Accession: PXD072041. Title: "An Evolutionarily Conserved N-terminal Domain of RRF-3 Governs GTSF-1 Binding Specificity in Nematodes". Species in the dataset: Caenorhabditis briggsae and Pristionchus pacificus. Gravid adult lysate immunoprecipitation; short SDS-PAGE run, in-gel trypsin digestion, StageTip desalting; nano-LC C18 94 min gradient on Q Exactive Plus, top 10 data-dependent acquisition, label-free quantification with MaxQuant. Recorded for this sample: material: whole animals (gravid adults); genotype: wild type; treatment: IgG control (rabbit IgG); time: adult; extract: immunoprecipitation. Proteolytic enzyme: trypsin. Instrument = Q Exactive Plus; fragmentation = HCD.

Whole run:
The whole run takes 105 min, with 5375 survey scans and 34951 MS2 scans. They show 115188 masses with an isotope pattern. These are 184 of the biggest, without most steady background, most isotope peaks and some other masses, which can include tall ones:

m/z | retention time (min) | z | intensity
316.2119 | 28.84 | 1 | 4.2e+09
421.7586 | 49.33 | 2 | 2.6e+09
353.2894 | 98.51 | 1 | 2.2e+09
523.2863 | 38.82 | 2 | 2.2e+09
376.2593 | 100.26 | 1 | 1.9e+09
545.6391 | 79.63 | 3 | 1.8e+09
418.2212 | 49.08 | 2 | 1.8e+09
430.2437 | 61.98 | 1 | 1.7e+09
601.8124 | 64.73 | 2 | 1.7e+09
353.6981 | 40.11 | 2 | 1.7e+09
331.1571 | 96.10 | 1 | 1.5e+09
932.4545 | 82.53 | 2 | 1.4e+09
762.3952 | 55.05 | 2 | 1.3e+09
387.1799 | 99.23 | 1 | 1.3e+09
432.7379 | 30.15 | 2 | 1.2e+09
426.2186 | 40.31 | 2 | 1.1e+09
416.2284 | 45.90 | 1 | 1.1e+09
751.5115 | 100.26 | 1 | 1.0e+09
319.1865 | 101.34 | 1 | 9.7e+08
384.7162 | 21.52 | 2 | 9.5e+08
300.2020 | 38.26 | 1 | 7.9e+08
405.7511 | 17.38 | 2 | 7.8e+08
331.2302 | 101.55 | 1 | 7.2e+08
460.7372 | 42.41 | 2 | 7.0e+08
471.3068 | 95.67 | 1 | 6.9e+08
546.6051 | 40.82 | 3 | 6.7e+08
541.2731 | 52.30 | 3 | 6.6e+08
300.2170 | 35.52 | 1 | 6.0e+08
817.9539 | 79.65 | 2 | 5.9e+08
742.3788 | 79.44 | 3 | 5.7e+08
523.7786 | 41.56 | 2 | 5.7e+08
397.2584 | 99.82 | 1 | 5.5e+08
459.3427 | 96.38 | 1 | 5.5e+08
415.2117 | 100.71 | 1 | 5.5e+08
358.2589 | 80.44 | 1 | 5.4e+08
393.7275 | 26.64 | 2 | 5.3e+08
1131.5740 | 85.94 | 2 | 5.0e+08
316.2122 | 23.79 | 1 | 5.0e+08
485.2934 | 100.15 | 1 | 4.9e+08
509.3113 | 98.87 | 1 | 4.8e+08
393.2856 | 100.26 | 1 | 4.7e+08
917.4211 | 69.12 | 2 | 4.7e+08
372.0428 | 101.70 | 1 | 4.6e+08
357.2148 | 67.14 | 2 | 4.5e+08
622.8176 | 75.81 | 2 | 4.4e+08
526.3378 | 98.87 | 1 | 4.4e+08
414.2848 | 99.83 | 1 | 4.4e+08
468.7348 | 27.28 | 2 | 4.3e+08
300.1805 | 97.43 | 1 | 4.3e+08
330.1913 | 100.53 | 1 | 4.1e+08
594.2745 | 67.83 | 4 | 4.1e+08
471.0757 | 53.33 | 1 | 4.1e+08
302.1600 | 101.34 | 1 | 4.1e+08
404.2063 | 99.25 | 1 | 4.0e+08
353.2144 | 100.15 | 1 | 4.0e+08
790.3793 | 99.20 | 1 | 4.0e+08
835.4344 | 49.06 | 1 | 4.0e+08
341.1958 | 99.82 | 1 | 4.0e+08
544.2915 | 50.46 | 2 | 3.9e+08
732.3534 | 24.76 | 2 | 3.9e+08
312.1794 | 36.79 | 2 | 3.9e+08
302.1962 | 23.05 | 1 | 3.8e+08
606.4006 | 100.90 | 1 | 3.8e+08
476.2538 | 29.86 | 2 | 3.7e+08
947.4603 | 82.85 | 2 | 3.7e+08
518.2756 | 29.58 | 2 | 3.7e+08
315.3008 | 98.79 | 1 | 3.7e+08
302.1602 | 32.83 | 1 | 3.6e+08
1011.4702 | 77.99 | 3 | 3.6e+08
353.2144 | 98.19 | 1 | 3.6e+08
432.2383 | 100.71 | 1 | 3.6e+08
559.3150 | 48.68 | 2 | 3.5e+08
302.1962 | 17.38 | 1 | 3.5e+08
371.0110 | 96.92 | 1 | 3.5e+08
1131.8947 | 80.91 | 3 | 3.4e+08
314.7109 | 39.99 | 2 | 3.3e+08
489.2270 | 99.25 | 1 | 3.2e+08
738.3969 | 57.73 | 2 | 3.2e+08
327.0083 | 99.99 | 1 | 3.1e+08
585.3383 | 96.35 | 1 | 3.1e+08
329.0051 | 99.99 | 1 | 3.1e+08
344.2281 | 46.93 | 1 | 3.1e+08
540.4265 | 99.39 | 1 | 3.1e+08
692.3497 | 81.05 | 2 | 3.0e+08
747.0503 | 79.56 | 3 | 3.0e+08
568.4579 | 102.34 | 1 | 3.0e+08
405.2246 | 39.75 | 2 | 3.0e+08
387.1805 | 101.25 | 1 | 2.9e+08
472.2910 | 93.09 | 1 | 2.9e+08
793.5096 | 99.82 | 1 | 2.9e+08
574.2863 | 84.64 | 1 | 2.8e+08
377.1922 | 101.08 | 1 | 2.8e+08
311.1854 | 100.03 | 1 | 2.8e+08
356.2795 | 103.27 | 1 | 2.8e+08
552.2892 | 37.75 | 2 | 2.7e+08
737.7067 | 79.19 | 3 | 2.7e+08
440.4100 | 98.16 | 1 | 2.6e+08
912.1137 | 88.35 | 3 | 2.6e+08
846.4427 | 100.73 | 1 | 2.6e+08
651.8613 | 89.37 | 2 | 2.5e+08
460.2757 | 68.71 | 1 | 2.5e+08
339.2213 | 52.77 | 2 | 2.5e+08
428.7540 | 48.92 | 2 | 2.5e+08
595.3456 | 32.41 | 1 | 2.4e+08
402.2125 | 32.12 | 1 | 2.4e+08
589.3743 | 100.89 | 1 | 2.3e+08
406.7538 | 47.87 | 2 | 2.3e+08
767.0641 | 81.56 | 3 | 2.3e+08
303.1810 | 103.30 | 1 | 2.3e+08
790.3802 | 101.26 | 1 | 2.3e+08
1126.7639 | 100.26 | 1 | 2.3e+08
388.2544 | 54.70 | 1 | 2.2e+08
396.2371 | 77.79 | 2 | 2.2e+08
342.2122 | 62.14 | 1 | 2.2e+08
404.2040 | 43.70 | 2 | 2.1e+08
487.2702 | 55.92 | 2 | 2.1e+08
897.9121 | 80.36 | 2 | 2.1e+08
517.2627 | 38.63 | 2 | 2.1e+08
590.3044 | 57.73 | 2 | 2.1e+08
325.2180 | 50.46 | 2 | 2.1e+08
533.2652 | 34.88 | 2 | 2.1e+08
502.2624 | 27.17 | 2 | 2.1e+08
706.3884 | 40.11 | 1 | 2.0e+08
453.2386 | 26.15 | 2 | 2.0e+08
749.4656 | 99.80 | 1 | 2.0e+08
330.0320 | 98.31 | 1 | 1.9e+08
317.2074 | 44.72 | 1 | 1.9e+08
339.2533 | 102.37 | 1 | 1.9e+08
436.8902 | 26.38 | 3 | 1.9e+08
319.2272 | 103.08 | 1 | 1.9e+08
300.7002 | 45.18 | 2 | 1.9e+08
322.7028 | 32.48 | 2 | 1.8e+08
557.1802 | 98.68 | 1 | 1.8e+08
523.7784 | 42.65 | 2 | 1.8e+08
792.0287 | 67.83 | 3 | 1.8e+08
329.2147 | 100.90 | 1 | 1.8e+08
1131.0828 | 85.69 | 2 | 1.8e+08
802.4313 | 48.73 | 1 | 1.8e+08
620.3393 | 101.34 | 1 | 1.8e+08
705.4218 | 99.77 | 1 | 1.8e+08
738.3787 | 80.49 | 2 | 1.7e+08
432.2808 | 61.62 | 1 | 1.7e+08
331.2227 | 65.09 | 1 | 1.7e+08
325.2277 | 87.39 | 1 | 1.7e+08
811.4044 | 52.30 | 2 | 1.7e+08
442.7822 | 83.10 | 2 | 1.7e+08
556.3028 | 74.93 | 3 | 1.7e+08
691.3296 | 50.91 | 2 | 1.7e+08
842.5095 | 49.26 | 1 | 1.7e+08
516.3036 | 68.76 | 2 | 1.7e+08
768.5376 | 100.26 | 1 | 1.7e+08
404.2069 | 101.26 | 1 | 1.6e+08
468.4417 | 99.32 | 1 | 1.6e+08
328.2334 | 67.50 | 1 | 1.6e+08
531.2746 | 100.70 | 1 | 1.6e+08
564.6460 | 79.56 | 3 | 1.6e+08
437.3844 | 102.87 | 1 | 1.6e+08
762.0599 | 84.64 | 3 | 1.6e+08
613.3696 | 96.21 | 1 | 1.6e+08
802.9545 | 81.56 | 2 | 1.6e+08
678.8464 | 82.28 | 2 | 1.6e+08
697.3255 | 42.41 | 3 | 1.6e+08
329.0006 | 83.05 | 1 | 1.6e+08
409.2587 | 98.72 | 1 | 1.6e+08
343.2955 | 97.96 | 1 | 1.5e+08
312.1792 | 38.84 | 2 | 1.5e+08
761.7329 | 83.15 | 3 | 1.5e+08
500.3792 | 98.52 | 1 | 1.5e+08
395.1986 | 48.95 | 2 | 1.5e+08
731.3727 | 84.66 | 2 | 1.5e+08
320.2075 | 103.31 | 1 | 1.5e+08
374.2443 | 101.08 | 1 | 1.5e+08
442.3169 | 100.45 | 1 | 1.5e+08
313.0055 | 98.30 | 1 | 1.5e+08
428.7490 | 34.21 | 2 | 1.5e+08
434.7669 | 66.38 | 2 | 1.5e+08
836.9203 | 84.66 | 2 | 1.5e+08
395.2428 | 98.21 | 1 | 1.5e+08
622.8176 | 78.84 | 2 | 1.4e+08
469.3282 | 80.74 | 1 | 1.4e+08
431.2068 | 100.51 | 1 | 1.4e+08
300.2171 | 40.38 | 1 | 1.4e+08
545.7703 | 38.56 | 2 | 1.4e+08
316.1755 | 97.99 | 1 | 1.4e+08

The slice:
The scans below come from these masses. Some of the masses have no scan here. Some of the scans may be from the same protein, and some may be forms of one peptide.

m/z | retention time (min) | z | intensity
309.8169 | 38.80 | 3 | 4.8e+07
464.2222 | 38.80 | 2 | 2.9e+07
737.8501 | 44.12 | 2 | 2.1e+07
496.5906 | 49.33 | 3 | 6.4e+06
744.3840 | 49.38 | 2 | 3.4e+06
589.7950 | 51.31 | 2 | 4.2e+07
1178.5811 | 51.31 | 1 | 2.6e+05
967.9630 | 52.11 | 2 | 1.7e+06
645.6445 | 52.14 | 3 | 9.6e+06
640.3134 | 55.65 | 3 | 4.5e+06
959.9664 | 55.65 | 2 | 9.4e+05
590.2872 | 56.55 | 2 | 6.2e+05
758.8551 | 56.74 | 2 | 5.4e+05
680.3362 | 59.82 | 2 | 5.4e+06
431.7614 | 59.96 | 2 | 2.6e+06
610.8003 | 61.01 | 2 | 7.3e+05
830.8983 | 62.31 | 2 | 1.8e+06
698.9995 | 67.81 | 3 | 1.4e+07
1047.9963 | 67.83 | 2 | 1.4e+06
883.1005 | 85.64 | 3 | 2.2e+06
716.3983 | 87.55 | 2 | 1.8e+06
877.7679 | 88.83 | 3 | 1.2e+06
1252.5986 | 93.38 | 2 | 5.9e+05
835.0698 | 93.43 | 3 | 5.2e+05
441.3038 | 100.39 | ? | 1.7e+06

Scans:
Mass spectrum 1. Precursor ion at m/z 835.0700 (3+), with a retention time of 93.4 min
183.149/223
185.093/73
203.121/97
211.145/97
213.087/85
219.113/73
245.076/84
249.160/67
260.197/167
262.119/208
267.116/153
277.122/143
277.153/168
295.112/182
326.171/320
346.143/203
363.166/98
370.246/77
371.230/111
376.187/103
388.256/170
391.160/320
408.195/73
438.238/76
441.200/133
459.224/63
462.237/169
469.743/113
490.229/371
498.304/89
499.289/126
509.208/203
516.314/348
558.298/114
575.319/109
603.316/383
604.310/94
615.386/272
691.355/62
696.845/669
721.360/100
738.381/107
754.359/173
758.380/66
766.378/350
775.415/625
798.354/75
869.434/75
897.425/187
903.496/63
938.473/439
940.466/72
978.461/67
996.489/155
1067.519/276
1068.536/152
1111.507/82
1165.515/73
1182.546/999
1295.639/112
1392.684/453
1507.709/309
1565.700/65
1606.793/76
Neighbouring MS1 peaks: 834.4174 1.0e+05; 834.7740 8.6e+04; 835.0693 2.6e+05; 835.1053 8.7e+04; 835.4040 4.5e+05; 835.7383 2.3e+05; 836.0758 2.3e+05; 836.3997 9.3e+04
Candidate: GGFEVLYMVDPIDEYC(cam)VQQLK - almost certain
Protein: Heat shock protein 90 (WBGene00107635, A0A8R1YC69, Pristionchus pacificus)
Annotation:
int(PI-CO): 183.149
int(DP-CO): 185.093
int(PI): 211.145
int(DP): 213.087
int(DE): 245.076
int(LY-CO): 249.160
y2: 260.197
b3: 262.119
int(YM-CO): 267.116
int(LY): 277.153
int(YM): 295.112
int(DPI): 326.171
int(MVD): 346.143
a4: 363.166
y3-H2O: 370.246
y3-NH3: 371.230
int(FEV): 376.187
y3: 388.256
b4: 391.160
int(LYM): 408.195
int(DPID): 441.200
a5: 462.237
y7++: 469.743
b5: 490.229
y4-H2O: 498.304
y4-NH3: 499.289
int(YMVD): 509.208
y4: 516.314
a6: 575.319
b6: 603.316
y5: 615.386
y11++: 696.845
a7: 738.381
y12++: 754.359
y6-NH3: 758.380
b7: 766.378
y6: 775.415
b8: 897.425
y7: 938.473
b9: 996.489
y8: 1067.519
b10: 1111.507
y9-NH3: 1165.515
y9: 1182.546
y10: 1295.639
y11: 1392.684
y12: 1507.709
y13: 1606.793

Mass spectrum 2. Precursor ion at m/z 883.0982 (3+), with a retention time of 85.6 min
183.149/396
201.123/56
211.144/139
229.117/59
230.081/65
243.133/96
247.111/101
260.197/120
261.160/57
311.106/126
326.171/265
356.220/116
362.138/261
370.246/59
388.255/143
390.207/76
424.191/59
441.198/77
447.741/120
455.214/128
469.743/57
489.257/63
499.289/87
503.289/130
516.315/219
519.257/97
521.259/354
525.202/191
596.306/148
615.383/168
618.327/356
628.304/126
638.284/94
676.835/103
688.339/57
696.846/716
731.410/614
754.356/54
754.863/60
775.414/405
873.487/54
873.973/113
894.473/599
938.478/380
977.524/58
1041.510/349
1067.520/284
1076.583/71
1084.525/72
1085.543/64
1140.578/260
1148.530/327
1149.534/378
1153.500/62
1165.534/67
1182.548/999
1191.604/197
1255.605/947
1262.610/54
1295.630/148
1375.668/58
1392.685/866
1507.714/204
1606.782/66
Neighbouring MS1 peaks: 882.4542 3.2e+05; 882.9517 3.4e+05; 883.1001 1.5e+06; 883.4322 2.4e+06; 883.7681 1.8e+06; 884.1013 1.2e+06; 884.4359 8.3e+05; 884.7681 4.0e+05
Against scan 1, the neutral mass is about 144.08 Da heavier. Shared peaks include scan 1's y8, y9, y10, y11, y11++, y12, y12++ and y13. Shifted by that mass: that scan's b8 to 1041.510 (b9 here), b9 to 1140.578 (b10 here), b10 to 1255.605 (b11 here).
Candidate: KGGFEVLYM(ox)VDPIDEYC(cam)VQQLK - almost certain
Protein: Heat shock protein 90 (WBGene00107635, A0A8R1YC69, Pristionchus pacificus)
Annotation:
int(PI-CO): 183.149
int(EV-CO): 201.123
int(PI): 211.144
int(EV): 229.117
int(M(ox)V): 247.111
y2: 260.197
int(YM(ox)): 311.106
int(DPI): 326.171
int(M(ox)VD): 362.138
y3-H2O: 370.246
y3: 388.255
int(LYM(ox)): 424.191
int(DPID): 441.198
b8++: 447.741
int(PIDE): 455.214
y7++: 469.743
y4-NH3: 499.289
y4: 516.315
b5: 519.257
b9++: 521.259
int(YM(ox)VD): 525.202
y5: 615.383
b6: 618.327
b11++: 628.304
b12++: 676.835
y11-NH3++: 688.339
y11++: 696.846
b7: 731.410
y12++: 754.356
y12++ isotope: 754.863
y6: 775.414
b8: 894.473
y7: 938.478
b9: 1041.510
y8: 1067.520
b10-CH4SO: 1076.583
b10: 1140.578
y9: 1182.548
b11-CH4SO: 1191.604
b11: 1255.605
y10: 1295.630
y11-NH3: 1375.668
y11: 1392.685
y12: 1507.714
y13: 1606.782

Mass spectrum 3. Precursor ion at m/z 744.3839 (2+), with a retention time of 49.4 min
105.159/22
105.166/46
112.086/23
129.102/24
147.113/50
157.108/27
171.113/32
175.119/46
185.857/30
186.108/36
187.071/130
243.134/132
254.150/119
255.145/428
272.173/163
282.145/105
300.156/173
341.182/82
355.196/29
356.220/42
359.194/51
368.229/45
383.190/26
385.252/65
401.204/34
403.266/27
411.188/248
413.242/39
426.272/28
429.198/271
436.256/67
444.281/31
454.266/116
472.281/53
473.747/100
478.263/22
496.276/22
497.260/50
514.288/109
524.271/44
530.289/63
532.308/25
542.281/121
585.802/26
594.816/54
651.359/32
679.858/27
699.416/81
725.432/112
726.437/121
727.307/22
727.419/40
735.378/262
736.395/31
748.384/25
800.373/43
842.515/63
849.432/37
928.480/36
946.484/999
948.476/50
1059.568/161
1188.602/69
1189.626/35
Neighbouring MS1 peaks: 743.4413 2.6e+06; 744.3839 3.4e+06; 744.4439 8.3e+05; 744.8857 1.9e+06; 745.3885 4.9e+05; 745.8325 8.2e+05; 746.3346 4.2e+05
Candidate: EGLELPTSEEQKK - almost certain
Protein: Heat shock protein 90 (WBGene00107635, A0A8R1YC69, Pristionchus pacificus)
Annotation:
y1-H2O: 129.102
y1: 147.113
int(GL): 171.113
b2: 187.071
int(LE): 243.134
b3-H2O: 282.145
b3: 300.156
int(LEL): 356.220
a4: 401.204
y3: 403.266
b4-H2O: 411.188
int(GLEL): 413.242
b4: 429.198
y8++: 473.747
a5: 514.288
b5-H2O: 524.271
y9++: 530.289
y4: 532.308
b5: 542.281
y10-H2O++: 585.802
y12++: 679.858
parent-H2O++: 735.378
y6: 748.384
y7: 849.432
y8-H2O: 928.480
y8: 946.484
y9: 1059.568
y10: 1188.602

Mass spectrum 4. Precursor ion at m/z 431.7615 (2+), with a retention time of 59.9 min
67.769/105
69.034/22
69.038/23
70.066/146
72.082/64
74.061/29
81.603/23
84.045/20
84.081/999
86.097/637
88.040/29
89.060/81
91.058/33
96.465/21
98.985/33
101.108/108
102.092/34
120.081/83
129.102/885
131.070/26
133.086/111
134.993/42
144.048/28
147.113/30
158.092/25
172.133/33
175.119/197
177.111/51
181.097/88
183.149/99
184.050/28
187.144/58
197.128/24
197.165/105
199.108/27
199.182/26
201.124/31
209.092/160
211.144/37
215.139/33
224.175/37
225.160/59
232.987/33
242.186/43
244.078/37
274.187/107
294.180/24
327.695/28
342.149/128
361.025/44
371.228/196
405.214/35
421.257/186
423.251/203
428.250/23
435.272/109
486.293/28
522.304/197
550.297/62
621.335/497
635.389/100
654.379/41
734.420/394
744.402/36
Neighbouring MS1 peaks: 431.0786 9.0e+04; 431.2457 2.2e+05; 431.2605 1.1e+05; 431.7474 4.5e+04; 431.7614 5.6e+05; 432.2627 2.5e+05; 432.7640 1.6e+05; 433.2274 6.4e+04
Candidate: KLADFLR - almost certain
Protein: Heat shock protein 90 (WBGene00107635, A0A8R1YC69, Pristionchus pacificus)
Annotation:
imm(K-NH3): 84.081
imm(L/I): 86.097
imm(D): 88.040
a1: 101.108
imm(F): 120.081
y1-NH3: 158.092
y1: 175.119
b2-H2O: 224.175
b2-NH3: 225.160
b2: 242.186
parent-NH3++: 423.251
b4: 428.250
y3: 435.272
y4: 550.297
y5: 621.335
y6: 734.420

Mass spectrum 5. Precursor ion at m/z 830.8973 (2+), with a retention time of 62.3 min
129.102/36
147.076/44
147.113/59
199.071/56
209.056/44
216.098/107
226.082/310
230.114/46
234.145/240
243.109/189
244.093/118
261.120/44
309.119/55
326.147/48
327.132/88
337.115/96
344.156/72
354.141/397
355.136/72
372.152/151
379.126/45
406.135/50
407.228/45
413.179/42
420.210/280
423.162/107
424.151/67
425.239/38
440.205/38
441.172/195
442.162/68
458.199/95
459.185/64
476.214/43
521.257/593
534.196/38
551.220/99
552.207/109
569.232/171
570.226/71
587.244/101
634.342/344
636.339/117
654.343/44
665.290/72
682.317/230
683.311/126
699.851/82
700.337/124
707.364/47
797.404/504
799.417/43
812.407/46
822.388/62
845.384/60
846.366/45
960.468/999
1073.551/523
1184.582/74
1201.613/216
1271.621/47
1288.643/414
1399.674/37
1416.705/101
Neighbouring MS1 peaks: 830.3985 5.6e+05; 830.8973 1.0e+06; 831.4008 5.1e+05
Candidate: ENQSQIYYITGESK via the M+1 peak - almost certain
Protein: Heat shock protein 90 (WBGene00107635, A0A8R1YC69, Pristionchus pacificus)
Annotation:
y1-H2O: 129.102
y1: 147.113
a2: 216.098
b2-H2O: 226.082
y2: 234.145
int(NQ): 243.109
b2: 244.093
int(YY): 327.132
a3: 344.156
b3-H2O: 354.141
b3: 372.152
y4: 420.210
b4-H2O: 441.172
b4-NH3: 442.162
int(NQSQ): 458.199
b4: 459.185
y5: 521.257
b5-H2O: 569.232
b5: 587.244
y6: 634.342
b6-H2O: 682.317
y12-H2O++: 699.851
y7: 797.404
b7-H2O: 845.384
b7-NH3: 846.366
y8: 960.468
y9: 1073.551
y10-NH3: 1184.582
y10: 1201.613
y11-NH3: 1271.621
y11: 1288.643
y12-NH3: 1399.674
y12: 1416.705

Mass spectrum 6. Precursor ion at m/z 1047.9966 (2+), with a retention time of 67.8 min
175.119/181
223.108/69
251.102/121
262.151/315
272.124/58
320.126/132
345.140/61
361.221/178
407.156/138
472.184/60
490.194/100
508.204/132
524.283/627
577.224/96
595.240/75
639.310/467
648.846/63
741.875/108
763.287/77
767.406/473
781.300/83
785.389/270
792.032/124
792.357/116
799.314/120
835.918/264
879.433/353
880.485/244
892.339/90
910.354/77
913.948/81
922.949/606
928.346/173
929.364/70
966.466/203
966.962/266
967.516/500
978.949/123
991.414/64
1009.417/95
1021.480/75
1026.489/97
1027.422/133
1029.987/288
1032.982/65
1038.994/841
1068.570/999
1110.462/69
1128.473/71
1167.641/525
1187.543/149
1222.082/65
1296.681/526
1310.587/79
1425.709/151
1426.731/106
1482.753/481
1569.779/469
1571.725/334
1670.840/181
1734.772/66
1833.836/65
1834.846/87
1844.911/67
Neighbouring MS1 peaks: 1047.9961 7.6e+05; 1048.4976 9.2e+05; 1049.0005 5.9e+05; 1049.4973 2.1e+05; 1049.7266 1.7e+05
Candidate: YSSSTSGEEVTSLKDYVSR - almost certain
Protein: Heat shock protein 90 (WBGene00107635, A0A8R1YC69, Pristionchus pacificus)
Annotation:
y1: 175.119
a2: 223.108
b2: 251.102
y2: 262.151
b3-H2O: 320.126
y3: 361.221
b4-H2O: 407.156
b5-H2O: 508.204
y4: 524.283
b6-H2O: 595.240
y5: 639.310
y11++: 648.846
y13++: 741.875
y6: 767.406
b8-H2O: 781.300
y14++: 785.389
b8: 799.314
y15++: 835.918
y16++: 879.433
y7: 880.485
b9-H2O: 910.354
y17-H2O++: 913.948
y17++: 922.949
b9: 928.346
y18++: 966.466
y18++ isotope: 966.962
y8: 967.516
b10-H2O: 1009.417
b10: 1027.422
parent-H2O++: 1038.994
y9: 1068.570
b11-H2O: 1110.462
b11: 1128.473
y10: 1167.641
y11: 1296.681
b13-H2O: 1310.587
y12: 1425.709
y13: 1482.753
y14: 1569.779
b15: 1571.725
y15: 1670.840
b16: 1734.772
b17: 1833.836
b17 isotope: 1834.846

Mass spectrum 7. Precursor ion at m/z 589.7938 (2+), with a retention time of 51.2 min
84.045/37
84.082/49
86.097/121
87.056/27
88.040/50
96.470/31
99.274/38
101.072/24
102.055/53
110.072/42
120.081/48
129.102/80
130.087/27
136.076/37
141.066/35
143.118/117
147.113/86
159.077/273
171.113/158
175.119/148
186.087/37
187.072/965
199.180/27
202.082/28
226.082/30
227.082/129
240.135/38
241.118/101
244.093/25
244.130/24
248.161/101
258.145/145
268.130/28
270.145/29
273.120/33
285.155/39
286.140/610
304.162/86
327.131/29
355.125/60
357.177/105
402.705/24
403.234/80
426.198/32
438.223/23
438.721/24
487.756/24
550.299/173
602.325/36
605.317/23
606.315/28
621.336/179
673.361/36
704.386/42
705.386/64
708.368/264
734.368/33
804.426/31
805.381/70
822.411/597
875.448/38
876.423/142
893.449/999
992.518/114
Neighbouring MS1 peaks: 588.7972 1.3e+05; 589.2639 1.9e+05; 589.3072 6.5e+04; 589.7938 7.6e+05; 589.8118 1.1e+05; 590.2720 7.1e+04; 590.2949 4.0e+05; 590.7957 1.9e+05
Candidate: DAVANSAFVER - almost certain
Protein: Heat shock protein 90 (WBGene00107635, A0A8R1YC69, Pristionchus pacificus)
Annotation:
imm(E-H2O): 84.045
imm(N): 87.056
a1: 88.040
imm(E): 102.055
imm(F): 120.081
int(AV-CO): 143.118
a2: 159.077
int(AV): 171.113
y1: 175.119
int(AN): 186.087
b2: 187.072
int(NS): 202.082
a3: 258.145
b3-H2O: 268.130
int(ANS): 273.120
int(VAN): 285.155
b3: 286.140
y2: 304.162
b4: 357.177
y7-H2O++: 402.705
y3: 403.234
y8-H2O++: 438.223
y8-H2O++ isotope: 438.721
y9-H2O++: 487.756
y4: 550.299
y5: 621.336
y6: 708.368
y7-NH3: 805.381
y7: 822.411
y8-NH3: 876.423
y8: 893.449
y9: 992.518

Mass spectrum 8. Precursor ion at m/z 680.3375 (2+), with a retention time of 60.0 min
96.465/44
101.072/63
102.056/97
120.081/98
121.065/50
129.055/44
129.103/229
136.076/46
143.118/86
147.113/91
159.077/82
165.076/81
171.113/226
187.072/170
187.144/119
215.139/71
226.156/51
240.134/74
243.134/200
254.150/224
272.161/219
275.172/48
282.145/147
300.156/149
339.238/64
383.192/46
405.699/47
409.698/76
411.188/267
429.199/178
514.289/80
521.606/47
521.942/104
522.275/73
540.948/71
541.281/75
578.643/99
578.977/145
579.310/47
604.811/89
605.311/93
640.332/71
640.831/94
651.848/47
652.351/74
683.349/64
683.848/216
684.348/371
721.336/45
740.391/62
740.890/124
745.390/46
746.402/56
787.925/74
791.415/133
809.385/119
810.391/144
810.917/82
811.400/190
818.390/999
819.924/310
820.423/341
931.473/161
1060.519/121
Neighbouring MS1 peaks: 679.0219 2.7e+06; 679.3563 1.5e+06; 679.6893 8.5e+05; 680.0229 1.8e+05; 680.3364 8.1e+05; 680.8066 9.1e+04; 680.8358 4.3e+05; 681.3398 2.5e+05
Against scan 3, this peptide measures about 128.09 Da lighter. Shared peaks include scan 3's b2, b3, b4 and y1. Shifted by that mass, divided by the ion's charge: that scan's y3 to 275.172 (y2 here), y7 to 721.336 (y6 here), y8 to 818.390 (y7 here), y8++ to 409.698 (y7++ here), y9 to 931.473 (y8 here).
Candidate: EGLELPTSEEQK - almost certain
Protein: Heat shock protein 90 (WBGene00107635, A0A8R1YC69, Pristionchus pacificus)
Annotation:
imm(Q): 101.072
a1: 102.056
y1-H2O: 129.103
y1: 147.113
a2: 159.077
b2: 187.072
a3: 272.161
y2: 275.172
b3-H2O: 282.145
b3: 300.156
y7++: 409.698
b4-H2O: 411.188
b4: 429.199
y6: 721.336
y7: 818.390
y8: 931.473
y9: 1060.519

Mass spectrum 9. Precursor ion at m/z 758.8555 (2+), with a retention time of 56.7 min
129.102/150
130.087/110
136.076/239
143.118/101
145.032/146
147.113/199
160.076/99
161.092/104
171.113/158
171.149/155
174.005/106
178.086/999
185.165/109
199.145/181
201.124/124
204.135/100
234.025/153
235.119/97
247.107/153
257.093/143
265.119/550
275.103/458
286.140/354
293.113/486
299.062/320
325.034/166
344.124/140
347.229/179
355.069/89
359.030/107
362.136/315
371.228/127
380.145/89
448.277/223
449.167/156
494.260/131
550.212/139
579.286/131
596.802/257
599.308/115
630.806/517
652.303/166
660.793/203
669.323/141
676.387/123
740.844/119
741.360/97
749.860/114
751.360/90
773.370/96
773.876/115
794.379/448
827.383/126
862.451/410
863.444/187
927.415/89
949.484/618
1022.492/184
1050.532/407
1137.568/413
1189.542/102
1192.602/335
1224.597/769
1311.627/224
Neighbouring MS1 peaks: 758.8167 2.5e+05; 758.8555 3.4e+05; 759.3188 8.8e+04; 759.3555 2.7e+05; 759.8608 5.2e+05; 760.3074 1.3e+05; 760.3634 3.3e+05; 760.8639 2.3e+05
Candidate: (ac)-YSSSTSGEEVTSLK - more likely than not
Protein: Heat shock protein 90 (WBGene00107635, A0A8R1YC69, Pristionchus pacificus), if the peptide is right
Annotation:
y1-H2O: 129.102
y1-NH3: 130.087
imm(Y): 136.076
y1: 147.113
a1: 178.086
int(VT): 201.124
a2: 265.119
b2-H2O: 275.103
b2: 293.113
y3: 347.229
b3-H2O: 362.136
b3: 380.145
y4: 448.277
b4-H2O: 449.167
b5-H2O: 550.212
y6: 676.387
y8: 862.451
y9: 949.484
y10: 1050.532
y11: 1137.568
y12: 1224.597
y13: 1311.627

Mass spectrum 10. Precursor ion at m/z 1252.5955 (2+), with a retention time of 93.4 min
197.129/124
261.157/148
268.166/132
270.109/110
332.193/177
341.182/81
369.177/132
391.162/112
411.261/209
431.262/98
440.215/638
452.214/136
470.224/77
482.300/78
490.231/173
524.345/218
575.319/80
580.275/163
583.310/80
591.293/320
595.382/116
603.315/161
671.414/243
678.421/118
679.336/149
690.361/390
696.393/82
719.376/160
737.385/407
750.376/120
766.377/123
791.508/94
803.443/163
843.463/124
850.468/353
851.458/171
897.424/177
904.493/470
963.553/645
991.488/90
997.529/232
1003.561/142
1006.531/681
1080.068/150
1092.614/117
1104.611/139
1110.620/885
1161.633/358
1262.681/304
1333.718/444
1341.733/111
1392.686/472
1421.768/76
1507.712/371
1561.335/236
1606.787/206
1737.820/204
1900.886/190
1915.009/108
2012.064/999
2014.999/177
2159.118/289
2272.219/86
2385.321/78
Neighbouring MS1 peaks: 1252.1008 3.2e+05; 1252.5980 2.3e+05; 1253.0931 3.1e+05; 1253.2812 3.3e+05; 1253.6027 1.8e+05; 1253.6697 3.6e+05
Candidate: GGFEVLYMVDPIDEYC(cam)VQQLK via the M+1 peak - highly likely
Protein: Heat shock protein 90 (WBGene00107635, A0A8R1YC69, Pristionchus pacificus)
Annotation:
b4: 391.162
b5: 490.231
a6: 575.319
b6: 603.315
b7: 766.377
b8: 897.424
y11: 1392.686
y12: 1507.712
y13: 1606.787
y14: 1737.820
y15: 1900.886

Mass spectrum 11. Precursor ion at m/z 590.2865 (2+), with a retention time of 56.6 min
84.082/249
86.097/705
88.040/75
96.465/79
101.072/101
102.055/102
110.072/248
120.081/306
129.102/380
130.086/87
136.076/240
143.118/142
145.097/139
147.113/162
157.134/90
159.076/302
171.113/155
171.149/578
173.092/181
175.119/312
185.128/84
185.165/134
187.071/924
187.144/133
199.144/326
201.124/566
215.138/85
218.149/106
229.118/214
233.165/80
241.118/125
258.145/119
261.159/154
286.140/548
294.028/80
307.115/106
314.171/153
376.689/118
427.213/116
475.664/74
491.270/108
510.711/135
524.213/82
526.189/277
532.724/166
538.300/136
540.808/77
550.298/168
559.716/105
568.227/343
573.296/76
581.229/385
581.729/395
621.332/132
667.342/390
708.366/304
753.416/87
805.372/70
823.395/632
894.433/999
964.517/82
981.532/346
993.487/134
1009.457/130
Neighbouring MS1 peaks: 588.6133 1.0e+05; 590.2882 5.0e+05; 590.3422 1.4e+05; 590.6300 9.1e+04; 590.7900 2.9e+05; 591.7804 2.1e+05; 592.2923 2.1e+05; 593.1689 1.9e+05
Against scan 7, the neutral mass is about 0.99 Da heavier. Shared peaks include that scan's b2, b3, y1, y4, y5 and y6. Moved by the same mass: scan 7's y7 to 823.395, y8 to 894.433.
Candidate: DAVAN(deam)SAFVER - almost certain
Protein: Heat shock protein 90 (WBGene00107635, A0A8R1YC69, Pristionchus pacificus)
Annotation:
a1: 88.040
imm(E): 102.055
imm(F): 120.081
a2: 159.076
y1: 175.119
b2: 187.071
a3: 258.145
b3: 286.140
y4: 550.298
y5: 621.332
y6: 708.366
y7: 823.395
y8: 894.433

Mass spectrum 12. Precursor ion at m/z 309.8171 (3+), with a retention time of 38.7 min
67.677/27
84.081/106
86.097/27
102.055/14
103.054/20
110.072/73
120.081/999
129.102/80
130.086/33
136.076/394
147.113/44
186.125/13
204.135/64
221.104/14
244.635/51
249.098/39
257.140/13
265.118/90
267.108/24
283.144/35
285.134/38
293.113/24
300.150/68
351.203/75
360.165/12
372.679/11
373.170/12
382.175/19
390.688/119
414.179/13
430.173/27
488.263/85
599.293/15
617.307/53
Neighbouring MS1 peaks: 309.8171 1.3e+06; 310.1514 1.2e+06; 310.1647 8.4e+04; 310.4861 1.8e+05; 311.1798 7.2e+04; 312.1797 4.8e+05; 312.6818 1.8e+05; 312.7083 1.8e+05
Candidate: FYEHFGK - almost certain
Protein: Heat shock protein 90 (WBGene00107635, A0A8R1YC69, Pristionchus pacificus)
Annotation:
imm(K-NH3): 84.081
imm(E): 102.055
imm(H): 110.072
imm(F): 120.081
y1-H2O: 129.102
y1-NH3: 130.086
imm(Y): 136.076
y1: 147.113
y2-H2O: 186.125
y2: 204.135
y4++: 244.635
int(EH-H2O): 249.098
int(HF-CO): 257.140
int(YE-CO): 265.118
int(EH): 267.108
a2: 283.144
int(HF): 285.134
int(YE): 293.113
y5-H2O++: 300.150
y3: 351.203
y6-NH3++: 382.175
y6++: 390.688
int(EHF): 414.179
int(YEH): 430.173
y4: 488.263
y5-H2O: 599.293
y5: 617.307

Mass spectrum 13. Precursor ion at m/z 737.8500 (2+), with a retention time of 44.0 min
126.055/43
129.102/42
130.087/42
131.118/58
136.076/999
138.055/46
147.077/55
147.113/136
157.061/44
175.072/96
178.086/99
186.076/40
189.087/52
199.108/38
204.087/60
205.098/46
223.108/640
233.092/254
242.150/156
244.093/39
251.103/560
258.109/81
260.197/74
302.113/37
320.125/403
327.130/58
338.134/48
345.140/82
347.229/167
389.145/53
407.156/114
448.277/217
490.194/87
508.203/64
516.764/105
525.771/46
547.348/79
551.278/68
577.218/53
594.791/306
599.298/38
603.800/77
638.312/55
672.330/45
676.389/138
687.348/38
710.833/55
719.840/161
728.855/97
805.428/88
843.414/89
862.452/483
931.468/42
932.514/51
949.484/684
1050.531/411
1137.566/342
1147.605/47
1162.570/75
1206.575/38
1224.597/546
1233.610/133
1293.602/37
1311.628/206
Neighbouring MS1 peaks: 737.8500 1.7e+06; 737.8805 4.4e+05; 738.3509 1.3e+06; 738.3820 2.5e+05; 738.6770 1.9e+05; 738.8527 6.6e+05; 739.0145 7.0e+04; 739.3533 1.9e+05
Against scan 6, this peptide measures about 620.29 Da lighter. Shared peaks include scan 6's b2. Moved by the same mass: that scan's y6 to 147.113 (y1 here), y7 to 260.197 (y2 here), y8 to 347.229 (y3 here), y9 to 448.277 (y4 here), y10 to 547.348 (y5 here).
Candidate: YSSSTSGEEVTSLK - almost certain
Protein: Heat shock protein 90 (WBGene00107635, A0A8R1YC69, Pristionchus pacificus)
Annotation:
y1-H2O: 129.102
y1-NH3: 130.087
imm(Y): 136.076
int(SS-CO): 147.077
y1: 147.113
int(SS-H2O): 157.061
int(SS): 175.072
int(ST): 189.087
a2: 223.108
b2-H2O: 233.092
b2: 251.103
y2: 260.197
b3-H2O: 320.125
b3: 338.134
y3: 347.229
b4-H2O: 407.156
y4: 448.277
b5-H2O: 508.203
y10-H2O++: 516.764
y10++: 525.771
y5: 547.348
y12-H2O++: 603.800
y6: 676.389
y7: 805.428
y8: 862.452
y9-H2O: 931.468
y9: 949.484
y10: 1050.531
y11: 1137.566
y12-H2O: 1206.575
y12: 1224.597
y13: 1311.628

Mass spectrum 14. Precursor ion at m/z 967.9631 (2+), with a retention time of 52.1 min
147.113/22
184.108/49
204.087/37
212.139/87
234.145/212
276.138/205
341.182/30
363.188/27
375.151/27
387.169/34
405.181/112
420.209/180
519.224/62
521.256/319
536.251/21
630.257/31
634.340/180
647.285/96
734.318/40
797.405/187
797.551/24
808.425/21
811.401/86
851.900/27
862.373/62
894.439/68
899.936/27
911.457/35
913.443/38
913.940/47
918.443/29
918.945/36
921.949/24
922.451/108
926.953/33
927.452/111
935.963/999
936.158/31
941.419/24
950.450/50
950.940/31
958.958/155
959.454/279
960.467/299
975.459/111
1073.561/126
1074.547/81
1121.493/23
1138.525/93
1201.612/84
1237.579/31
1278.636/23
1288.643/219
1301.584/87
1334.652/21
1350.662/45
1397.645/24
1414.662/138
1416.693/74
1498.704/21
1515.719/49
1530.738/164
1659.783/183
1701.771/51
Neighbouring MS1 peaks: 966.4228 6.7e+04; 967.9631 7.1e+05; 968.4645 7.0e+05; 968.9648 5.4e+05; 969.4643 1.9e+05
Candidate: M(ox)KENQSQIYYITGESK - almost certain
Protein: Heat shock protein 90 (WBGene00107635, A0A8R1YC69, Pristionchus pacificus)
Annotation:
y1: 147.113
b2-CH4SO: 212.139
y2: 234.145
b2: 276.138
b3-CH4SO: 341.182
y3: 363.188
int(TGES): 375.151
b3-H2O: 387.169
b3: 405.181
y4: 420.209
b4: 519.224
y5: 521.256
b5-NH3: 630.257
y6: 634.340
b5: 647.285
b6: 734.318
y7: 797.405
b7: 862.373
y15++: 894.439
b8-CH4SO: 911.457
parent-CH4SO++: 935.963
parent-H2O++: 958.958
parent-NH3++: 959.454
y8: 960.467
b8: 975.459
y9: 1073.561
b9-NH3: 1121.493
b9: 1138.525
y10: 1201.612
b10-CH4SO: 1237.579
y11: 1288.643
b10: 1301.584
b11-CH4SO: 1350.662
b11-NH3: 1397.645
b11: 1414.662
y12: 1416.693
b12-NH3: 1498.704
b12: 1515.719
y13: 1530.738
y14: 1659.783
b14: 1701.771

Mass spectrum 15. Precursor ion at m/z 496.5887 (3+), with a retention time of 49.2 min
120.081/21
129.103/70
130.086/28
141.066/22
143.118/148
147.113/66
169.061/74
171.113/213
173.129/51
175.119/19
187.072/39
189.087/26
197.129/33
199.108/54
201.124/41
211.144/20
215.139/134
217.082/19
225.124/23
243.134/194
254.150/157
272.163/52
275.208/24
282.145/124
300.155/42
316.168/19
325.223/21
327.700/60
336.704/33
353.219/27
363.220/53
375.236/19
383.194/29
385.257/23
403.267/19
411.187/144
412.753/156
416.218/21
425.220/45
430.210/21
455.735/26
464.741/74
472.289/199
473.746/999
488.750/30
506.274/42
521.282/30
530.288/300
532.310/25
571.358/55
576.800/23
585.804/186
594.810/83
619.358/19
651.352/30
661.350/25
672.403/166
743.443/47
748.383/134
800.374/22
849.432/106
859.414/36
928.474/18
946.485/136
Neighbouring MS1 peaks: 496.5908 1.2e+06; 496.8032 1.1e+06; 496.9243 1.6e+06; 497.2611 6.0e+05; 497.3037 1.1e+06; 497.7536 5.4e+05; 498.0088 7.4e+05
Same neutral mass as scan 3, at another charge and at about the same time. The peaks in common include that scan's y1, y3, y4, y6, y7, y8, y8++ and y9++.
Candidate: EGLELPTSEEQKK - highly likely
Protein: Heat shock protein 90 (WBGene00107635, A0A8R1YC69, Pristionchus pacificus)
Annotation:
y1-H2O: 129.103
y1-NH3: 130.086
int(GL-CO): 143.118
y1: 147.113
b2-H2O: 169.061
int(GL): 171.113
b2: 187.072
int(TS): 189.087
int(PT): 199.108
int(LP): 211.144
int(LE-CO): 215.139
int(SE): 217.082
int(LE-H2O): 225.124
int(LE): 243.134
a3: 272.163
y2: 275.208
b3-H2O: 282.145
b3: 300.155
y3-H2O: 385.257
y3: 403.267
b4-H2O: 411.187
y7-H2O++: 416.218
y7++: 425.220
y8-H2O++: 464.741
y8++: 473.746
y9-H2O++: 521.282
y9++: 530.288
y4: 532.310
y10-H2O++: 585.804
y10++: 594.810
y11++: 651.352
y5: 661.350
y6: 748.383
y7: 849.432
y8-H2O: 928.474
y8: 946.485

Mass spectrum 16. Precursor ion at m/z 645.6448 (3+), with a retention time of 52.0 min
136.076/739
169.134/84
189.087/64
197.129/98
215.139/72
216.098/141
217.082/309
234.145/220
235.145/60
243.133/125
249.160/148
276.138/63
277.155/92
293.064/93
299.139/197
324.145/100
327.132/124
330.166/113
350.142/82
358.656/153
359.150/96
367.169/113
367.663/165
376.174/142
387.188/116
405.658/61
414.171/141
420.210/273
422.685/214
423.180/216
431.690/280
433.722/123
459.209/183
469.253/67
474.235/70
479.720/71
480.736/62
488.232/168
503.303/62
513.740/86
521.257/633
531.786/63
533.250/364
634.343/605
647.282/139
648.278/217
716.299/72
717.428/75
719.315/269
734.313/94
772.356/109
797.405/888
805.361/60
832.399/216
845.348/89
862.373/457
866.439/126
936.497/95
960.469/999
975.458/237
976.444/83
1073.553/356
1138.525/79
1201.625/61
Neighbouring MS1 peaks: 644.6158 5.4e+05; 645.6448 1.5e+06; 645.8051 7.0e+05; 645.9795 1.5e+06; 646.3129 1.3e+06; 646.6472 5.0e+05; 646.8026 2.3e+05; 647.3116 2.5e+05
Same neutral mass as scan 14, at another charge and at about the same time. The peaks in common include scan 14's b9, y2, y4, y5, y6, y7, y8 and y9.
Candidate: M(ox)KENQSQIYYITGESK - almost certain
Protein: Heat shock protein 90 (WBGene00107635, A0A8R1YC69, Pristionchus pacificus)
Annotation:
imm(Y): 136.076
int(IT-H2O): 197.129
int(IT): 215.139
int(QS): 216.098
y2: 234.145
int(IY-CO): 249.160
b2: 276.138
int(IY): 277.155
int(YY-CO): 299.139
b5++: 324.145
int(YY): 327.132
b6-H2O++: 358.656
b6-NH3++: 359.150
b6++: 367.663
y4: 420.210
b7-H2O++: 422.685
b7-NH3++: 423.180
b7++: 431.690
b8-NH3++: 479.720
y8++: 480.736
b8++: 488.232
y5: 521.257
y6: 634.343
b5: 647.282
b6-H2O: 716.299
b6: 734.313
y7: 797.405
b7-NH3: 845.348
b7: 862.373
y8: 960.469
b8: 975.458
y9: 1073.553
b9: 1138.525
Likely interfering peptide: SEIELADPNM(ox)R (2+), giving b2 217.082, b3 330.166, b4 459.209, y4 533.250, y5 648.278, y6 719.315, y7 832.399

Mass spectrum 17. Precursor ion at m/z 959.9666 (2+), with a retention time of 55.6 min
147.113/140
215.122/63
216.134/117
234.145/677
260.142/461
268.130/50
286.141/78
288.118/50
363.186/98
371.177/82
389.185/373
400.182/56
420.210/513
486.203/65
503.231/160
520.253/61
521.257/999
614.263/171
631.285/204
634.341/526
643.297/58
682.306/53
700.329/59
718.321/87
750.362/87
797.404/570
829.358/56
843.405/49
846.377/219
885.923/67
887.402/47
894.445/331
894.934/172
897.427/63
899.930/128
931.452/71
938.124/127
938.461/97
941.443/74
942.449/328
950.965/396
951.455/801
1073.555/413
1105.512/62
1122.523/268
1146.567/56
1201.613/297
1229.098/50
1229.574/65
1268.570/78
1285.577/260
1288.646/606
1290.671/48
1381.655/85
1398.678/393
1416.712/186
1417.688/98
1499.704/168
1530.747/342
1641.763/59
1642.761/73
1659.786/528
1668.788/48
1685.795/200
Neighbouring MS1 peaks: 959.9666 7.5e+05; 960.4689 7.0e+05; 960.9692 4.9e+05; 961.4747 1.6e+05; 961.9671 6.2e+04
Compared with scan 14, the neutral mass is about 15.99 Da lighter. Recurring here: scan 14's y7, y9, y10, y11, y12, y13, y14 and y15++. Moved by the same mass: scan 14's b2 to 260.142, b3 to 389.185, b4 to 503.231, b5 to 631.285, b6 to 718.321.
Candidate: MKENQSQIYYITGESK - almost certain
Protein: Heat shock protein 90 (WBGene00107635, A0A8R1YC69, Pristionchus pacificus)
Annotation:
y1: 147.113
y2-H2O: 216.134
y2: 234.145
b2: 260.142
int(TGE): 288.118
y3: 363.186
b3-H2O: 371.177
b3: 389.185
y4: 420.210
b4-NH3: 486.203
b4: 503.231
y5: 521.257
b5-NH3: 614.263
b5: 631.285
y6: 634.341
b10++: 643.297
b6: 718.321
b12++: 750.362
y7: 797.404
b7-NH3: 829.358
b14++: 843.405
b7: 846.377
y15-NH3++: 885.923
y15++: 894.445
b8-H2O: 941.443
b8-NH3: 942.449
parent-H2O++: 950.965
parent-NH3++: 951.455
y9: 1073.555
b9-NH3: 1105.512
b9: 1122.523
y10: 1201.613
b10-NH3: 1268.570
b10: 1285.577
y11: 1288.646
b11-NH3: 1381.655
b11: 1398.678
y12: 1416.712
b12: 1499.704
y13: 1530.747
y14-H2O: 1641.763
y14-NH3: 1642.761
y14: 1659.786
b14: 1685.795

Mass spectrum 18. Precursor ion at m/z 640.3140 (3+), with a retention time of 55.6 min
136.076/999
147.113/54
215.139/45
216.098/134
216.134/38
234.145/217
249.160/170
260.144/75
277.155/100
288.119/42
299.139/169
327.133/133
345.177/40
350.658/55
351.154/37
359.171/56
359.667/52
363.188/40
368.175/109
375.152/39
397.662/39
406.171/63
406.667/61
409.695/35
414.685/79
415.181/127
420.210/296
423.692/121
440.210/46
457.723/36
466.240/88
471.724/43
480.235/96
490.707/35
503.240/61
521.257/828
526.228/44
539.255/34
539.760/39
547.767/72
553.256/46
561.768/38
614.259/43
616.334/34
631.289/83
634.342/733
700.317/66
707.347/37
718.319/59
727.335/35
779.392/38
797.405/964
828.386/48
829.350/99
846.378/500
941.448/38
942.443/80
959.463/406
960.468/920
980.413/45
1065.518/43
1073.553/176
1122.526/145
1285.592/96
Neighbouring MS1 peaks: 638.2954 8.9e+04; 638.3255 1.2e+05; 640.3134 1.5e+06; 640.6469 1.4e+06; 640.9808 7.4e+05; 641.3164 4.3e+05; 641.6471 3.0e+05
Same neutral mass as scan 17, in a different charge state and at about the same time. Shared peaks include that scan's y1, y2, y3, y4, y5, y6, y7 and y9.
Candidate: MKENQSQIYYITGESK - almost certain
Protein: Heat shock protein 90 (WBGene00107635, A0A8R1YC69, Pristionchus pacificus)
Annotation:
imm(Y): 136.076
y1: 147.113
int(IT): 215.139
int(QS): 216.098
y2-H2O: 216.134
y2: 234.145
int(IY-CO): 249.160
b2: 260.144
int(IY): 277.155
int(TGE): 288.119
int(YY-CO): 299.139
int(YY): 327.133
y3-H2O: 345.177
b6-H2O++: 350.658
b6-NH3++: 351.154
b6++: 359.667
y3: 363.188
int(TGES): 375.152
b7-H2O++: 414.685
b7-NH3++: 415.181
y4: 420.210
b7++: 423.692
b8-NH3++: 471.724
b8++: 480.235
y5: 521.257
b9-NH3++: 553.256
b9++: 561.768
b5-NH3: 614.259
y6-H2O: 616.334
b5: 631.289
y6: 634.342
b6: 718.319
y7-H2O: 779.392
y7: 797.405
b7-NH3: 829.350
b7: 846.378
b8-H2O: 941.448
b8-NH3: 942.443
b8: 959.463
y8: 960.468
y9: 1073.553
b9: 1122.526
b10: 1285.592

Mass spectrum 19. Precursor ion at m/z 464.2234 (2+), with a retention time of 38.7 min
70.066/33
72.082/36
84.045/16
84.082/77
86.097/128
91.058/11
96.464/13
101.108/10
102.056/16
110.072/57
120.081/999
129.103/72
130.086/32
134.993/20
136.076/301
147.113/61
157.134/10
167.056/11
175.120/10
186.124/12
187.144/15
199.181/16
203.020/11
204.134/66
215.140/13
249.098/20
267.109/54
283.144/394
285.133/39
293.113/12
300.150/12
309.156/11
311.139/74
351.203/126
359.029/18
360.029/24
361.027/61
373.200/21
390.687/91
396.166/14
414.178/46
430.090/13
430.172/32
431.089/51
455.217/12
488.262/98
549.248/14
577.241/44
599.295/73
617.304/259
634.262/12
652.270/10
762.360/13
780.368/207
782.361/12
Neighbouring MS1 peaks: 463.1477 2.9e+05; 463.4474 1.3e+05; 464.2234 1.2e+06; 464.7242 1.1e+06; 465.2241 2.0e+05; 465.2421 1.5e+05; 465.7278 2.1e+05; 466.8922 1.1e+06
Same neutral mass as scan 12, in a different charge state and at about the same time. Shared peaks include scan 12's y1, y2, y3, y4, y5 and y6++.
Candidate: FYEHFGK - almost certain
Protein: Heat shock protein 90 (WBGene00107635, A0A8R1YC69, Pristionchus pacificus)
Annotation:
imm(E-H2O): 84.045
imm(K-NH3): 84.082
imm(K): 101.108
imm(E): 102.056
imm(H): 110.072
imm(F): 120.081
y1-H2O: 129.103
y1-NH3: 130.086
imm(Y): 136.076
y1: 147.113
y2-H2O: 186.124
y2: 204.134
int(EH-H2O): 249.098
int(EH): 267.109
a2: 283.144
int(HF): 285.133
int(YE): 293.113
y5-H2O++: 300.150
y5++: 309.156
b2: 311.139
y3: 351.203
y6++: 390.687
int(EHF-H2O): 396.166
int(EHF): 414.178
int(YEH): 430.172
parent-H2O++: 455.217
y4: 488.262
a4: 549.248
b4: 577.241
y5-H2O: 599.295
y5: 617.304
y6-H2O: 762.360
y6: 780.368

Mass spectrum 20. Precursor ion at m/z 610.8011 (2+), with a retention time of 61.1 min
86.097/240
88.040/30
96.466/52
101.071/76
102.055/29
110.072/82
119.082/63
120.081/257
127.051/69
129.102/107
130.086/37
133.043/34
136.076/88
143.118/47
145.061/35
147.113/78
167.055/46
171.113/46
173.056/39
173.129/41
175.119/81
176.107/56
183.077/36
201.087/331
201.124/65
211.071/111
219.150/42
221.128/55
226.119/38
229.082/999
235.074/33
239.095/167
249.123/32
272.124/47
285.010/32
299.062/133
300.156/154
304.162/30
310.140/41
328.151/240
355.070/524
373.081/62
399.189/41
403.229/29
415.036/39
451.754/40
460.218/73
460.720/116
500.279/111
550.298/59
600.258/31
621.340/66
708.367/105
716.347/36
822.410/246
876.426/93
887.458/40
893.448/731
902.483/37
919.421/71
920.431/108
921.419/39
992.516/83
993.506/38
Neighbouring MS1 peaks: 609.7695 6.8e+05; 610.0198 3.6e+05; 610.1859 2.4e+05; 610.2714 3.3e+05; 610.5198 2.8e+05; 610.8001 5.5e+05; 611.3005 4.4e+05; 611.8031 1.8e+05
Compared with scan 7, this peptide measures about 42.01 Da heavier. Shared peaks include that scan's y2, y3, y4, y5, y6, y7, y8 and y9. Shifted by that mass: that scan's b2 to 229.082, b3 to 328.151, b4 to 399.189.
Candidate: (ac)-DAVANSAFVER - more likely than not
Protein: Heat shock protein 90 (WBGene00107635, A0A8R1YC69, Pristionchus pacificus), if the peptide is right
Annotation:
imm(D): 88.040
imm(E): 102.055
imm(F): 120.081
int(AV-CO): 143.118
int(AV): 171.113
y1: 175.119
a2: 201.087
b2-H2O: 211.071
b2: 229.082
a3: 300.156
y2: 304.162
b3-H2O: 310.140
b3: 328.151
b4: 399.189
y3: 403.229
y4: 550.298
b6: 600.258
y5: 621.340
y6: 708.367
y7: 822.410
y8-NH3: 876.426
y8: 893.448
y9: 992.516

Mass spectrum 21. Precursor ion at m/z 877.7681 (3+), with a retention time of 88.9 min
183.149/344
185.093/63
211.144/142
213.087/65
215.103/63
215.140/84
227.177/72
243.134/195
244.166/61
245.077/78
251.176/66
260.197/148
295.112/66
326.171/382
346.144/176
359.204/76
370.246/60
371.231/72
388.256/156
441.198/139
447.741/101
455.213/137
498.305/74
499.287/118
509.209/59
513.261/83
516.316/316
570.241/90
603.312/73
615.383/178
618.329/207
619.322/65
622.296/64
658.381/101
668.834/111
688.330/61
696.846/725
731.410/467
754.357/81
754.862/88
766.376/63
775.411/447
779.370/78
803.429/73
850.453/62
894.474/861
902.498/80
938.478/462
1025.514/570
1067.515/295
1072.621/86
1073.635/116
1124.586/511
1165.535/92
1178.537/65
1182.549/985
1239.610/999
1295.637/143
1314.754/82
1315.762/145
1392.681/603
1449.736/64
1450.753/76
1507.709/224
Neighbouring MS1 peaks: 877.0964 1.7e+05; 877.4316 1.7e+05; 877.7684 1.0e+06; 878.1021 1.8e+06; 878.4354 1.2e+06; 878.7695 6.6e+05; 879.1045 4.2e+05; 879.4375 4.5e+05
Compared with scan 2, this peptide measures about 15.99 Da lighter. Shared peaks include that scan's y7, y8, y9, y10, y11, y11++, y12 and y12++. Shifted by that mass, divided by the ion's charge: that scan's b9 to 1025.514, b9++ to 513.261, b10 to 1124.586, b11 to 1239.610, b12++ to 668.834.
Candidate: KGGFEVLYMVDPIDEYC(cam)VQQLK - almost certain
Protein: Heat shock protein 90 (WBGene00107635, A0A8R1YC69, Pristionchus pacificus)
Annotation:
int(PI-CO): 183.149
int(DP-CO): 185.093
int(PI): 211.144
int(DP): 213.087
int(VD): 215.103
int(DE): 245.077
y2: 260.197
int(YM): 295.112
int(DPI): 326.171
int(MVD): 346.144
y3-H2O: 370.246
y3-NH3: 371.231
y3: 388.256
int(DPID): 441.198
b8++: 447.741
int(PIDE): 455.213
y4-H2O: 498.305
y4-NH3: 499.287
int(YMVD): 509.209
b9++: 513.261
y4: 516.316
y5: 615.383
b6: 618.329
b12++: 668.834
y11-NH3++: 688.330
y11++: 696.846
b7: 731.410
y12++: 754.357
y12++ isotope: 754.862
y6: 775.411
b8: 894.474
y7: 938.478
b9: 1025.514
y8: 1067.515
b10: 1124.586
y9: 1182.549
b11: 1239.610
y10: 1295.637
y11: 1392.681
b13: 1449.736
y12: 1507.709

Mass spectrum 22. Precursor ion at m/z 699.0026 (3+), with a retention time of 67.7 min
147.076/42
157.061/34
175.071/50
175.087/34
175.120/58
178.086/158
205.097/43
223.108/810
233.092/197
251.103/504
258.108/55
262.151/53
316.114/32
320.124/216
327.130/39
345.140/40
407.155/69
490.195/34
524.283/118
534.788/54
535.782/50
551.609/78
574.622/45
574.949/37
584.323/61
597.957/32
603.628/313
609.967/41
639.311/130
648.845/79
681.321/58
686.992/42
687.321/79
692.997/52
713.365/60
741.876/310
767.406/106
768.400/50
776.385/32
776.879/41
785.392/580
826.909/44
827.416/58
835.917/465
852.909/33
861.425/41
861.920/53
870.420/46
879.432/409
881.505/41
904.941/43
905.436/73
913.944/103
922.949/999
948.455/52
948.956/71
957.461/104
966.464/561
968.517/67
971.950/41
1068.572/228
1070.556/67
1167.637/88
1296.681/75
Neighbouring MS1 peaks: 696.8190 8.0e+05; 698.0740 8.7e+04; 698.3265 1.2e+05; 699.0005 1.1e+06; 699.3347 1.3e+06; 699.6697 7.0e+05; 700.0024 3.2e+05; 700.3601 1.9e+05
Same neutral mass as scan 6, at another charge and at about the same time. Recurring here: that scan's y11, y11++, y13++, y14++, y15++, y16++, y17++ and y18++.
Candidate: YSSSTSGEEVTSLKDYVSR - almost certain
Protein: Heat shock protein 90 (WBGene00107635, A0A8R1YC69, Pristionchus pacificus)
Annotation:
int(SS-CO): 147.076
int(SS-H2O): 157.061
int(SS): 175.071
y1: 175.120
a2: 223.108
b2-H2O: 233.092
b2: 251.103
y2: 262.151
int(GEE): 316.114
b3-H2O: 320.124
b4-H2O: 407.155
y4: 524.283
y9++: 534.788
y10++: 584.323
y5: 639.311
y11++: 648.845
parent-H2O+++: 692.997
y12++: 713.365
y13++: 741.876
y6: 767.406
y14-H2O++: 776.385
y14-NH3++: 776.879
y14++: 785.392
y15-H2O++: 826.909
y15-H2O++ isotope: 827.416
y15++: 835.917
y16-H2O++: 870.420
y16++: 879.432
y17-H2O++: 913.944
y17++: 922.949
y18-H2O++: 957.461
y18++: 966.464
y9: 1068.572
y10: 1167.637
y11: 1296.681

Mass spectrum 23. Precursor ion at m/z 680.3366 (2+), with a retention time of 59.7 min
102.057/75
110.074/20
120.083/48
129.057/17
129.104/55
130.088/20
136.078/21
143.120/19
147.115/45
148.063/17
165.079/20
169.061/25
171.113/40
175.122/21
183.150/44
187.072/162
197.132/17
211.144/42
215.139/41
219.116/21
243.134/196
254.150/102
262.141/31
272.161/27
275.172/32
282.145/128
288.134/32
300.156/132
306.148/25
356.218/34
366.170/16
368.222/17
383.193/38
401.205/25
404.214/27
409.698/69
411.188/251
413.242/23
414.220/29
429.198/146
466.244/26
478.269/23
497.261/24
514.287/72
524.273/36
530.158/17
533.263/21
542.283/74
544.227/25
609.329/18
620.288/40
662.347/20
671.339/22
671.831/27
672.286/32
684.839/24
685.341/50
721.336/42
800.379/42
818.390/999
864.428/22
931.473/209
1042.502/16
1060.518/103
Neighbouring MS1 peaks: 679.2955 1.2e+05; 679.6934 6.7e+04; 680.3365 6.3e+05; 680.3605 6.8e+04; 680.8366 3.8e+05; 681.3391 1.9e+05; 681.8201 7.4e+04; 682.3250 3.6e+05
The same precursor as scan 8 and at about the same time. Recurring here: scan 8's b4, y1, y2, y6, y7, y7++, y8 and y9.
Candidate: EGLELPTSEEQK - almost certain
Protein: Heat shock protein 90 (WBGene00107635, A0A8R1YC69, Pristionchus pacificus)
Annotation:
y1-NH3: 130.088
y1: 147.115
b2-H2O: 169.061
int(GL): 171.113
int(LP-CO): 183.150
b2: 187.072
int(LP): 211.144
int(LE-CO): 215.139
int(LE): 243.134
a3: 272.161
y2: 275.172
b3-H2O: 282.145
b3: 300.156
int(LEL): 356.218
a4: 401.205
y3: 404.214
y7++: 409.698
b4-H2O: 411.188
int(GLEL): 413.242
b4: 429.198
y8++: 466.244
a5: 514.287
b5-H2O: 524.273
y4: 533.263
b5: 542.283
int(PTSEE): 544.227
y5: 620.288
int(PTSEEQ): 672.286
y6: 721.336
y7-H2O: 800.379
y7: 818.390
y8: 931.473
y9-H2O: 1042.502
y9: 1060.518

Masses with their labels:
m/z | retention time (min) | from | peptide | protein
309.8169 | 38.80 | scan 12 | FYEHFGK | Heat shock protein 90 (A0A8R1YC69)
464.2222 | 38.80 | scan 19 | FYEHFGK | Heat shock protein 90 (A0A8R1YC69)
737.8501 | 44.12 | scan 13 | YSSSTSGEEVTSLK | Heat shock protein 90 (A0A8R1YC69)
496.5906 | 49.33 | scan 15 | EGLELPTSEEQKK | Heat shock protein 90 (A0A8R1YC69)
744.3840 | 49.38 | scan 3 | EGLELPTSEEQKK | Heat shock protein 90 (A0A8R1YC69)
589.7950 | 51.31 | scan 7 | DAVANSAFVER | Heat shock protein 90 (A0A8R1YC69)
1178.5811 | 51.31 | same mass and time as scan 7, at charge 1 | DAVANSAFVER | Heat shock protein 90 (A0A8R1YC69)
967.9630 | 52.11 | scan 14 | M(ox)KENQSQIYYITGESK | Heat shock protein 90 (A0A8R1YC69)
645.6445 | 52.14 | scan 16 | M(ox)KENQSQIYYITGESK | Heat shock protein 90 (A0A8R1YC69)
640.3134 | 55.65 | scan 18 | MKENQSQIYYITGESK | Heat shock protein 90 (A0A8R1YC69)
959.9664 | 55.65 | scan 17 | MKENQSQIYYITGESK | Heat shock protein 90 (A0A8R1YC69)
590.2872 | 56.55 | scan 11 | DAVAN(deam)SAFVER | Heat shock protein 90 (A0A8R1YC69)
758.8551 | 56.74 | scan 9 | (ac)-YSSSTSGEEVTSLK (uncertain) | Heat shock protein 90 (A0A8R1YC69), if the peptide is right
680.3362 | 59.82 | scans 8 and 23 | EGLELPTSEEQK | Heat shock protein 90 (A0A8R1YC69)
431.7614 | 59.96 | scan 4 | KLADFLR | Heat shock protein 90 (A0A8R1YC69)
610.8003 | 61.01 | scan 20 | (ac)-DAVANSAFVER (uncertain) | Heat shock protein 90 (A0A8R1YC69), if the peptide is right
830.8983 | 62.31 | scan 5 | ENQSQIYYITGESK via the M+1 peak | Heat shock protein 90 (A0A8R1YC69)
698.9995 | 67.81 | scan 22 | YSSSTSGEEVTSLKDYVSR | Heat shock protein 90 (A0A8R1YC69)
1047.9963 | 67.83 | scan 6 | YSSSTSGEEVTSLKDYVSR | Heat shock protein 90 (A0A8R1YC69)
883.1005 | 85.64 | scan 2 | KGGFEVLYM(ox)VDPIDEYC(cam)VQQLK | Heat shock protein 90 (A0A8R1YC69)
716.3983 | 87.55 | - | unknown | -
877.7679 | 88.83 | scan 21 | KGGFEVLYMVDPIDEYC(cam)VQQLK | Heat shock protein 90 (A0A8R1YC69)
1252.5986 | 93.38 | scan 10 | GGFEVLYMVDPIDEYC(cam)VQQLK via the M+1 peak | Heat shock protein 90 (A0A8R1YC69)
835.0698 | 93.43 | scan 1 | GGFEVLYMVDPIDEYC(cam)VQQLK | Heat shock protein 90 (A0A8R1YC69)
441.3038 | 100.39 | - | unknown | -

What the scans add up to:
- Scans 1, 2, 3, 4, 5, 6, 7, 8, 10, 11, 12, 13, 14, 15, 16, 17, 18, 19, 21, 22 and 23: 11 peptides of Heat shock protein 90 (WBGene00107635, A0A8R1YC69, Pristionchus pacificus). These scans cover residues 410-416, 431-483, 486-507 and 520-532 of its 707 residues. Scans 9 and 20 may belong here too.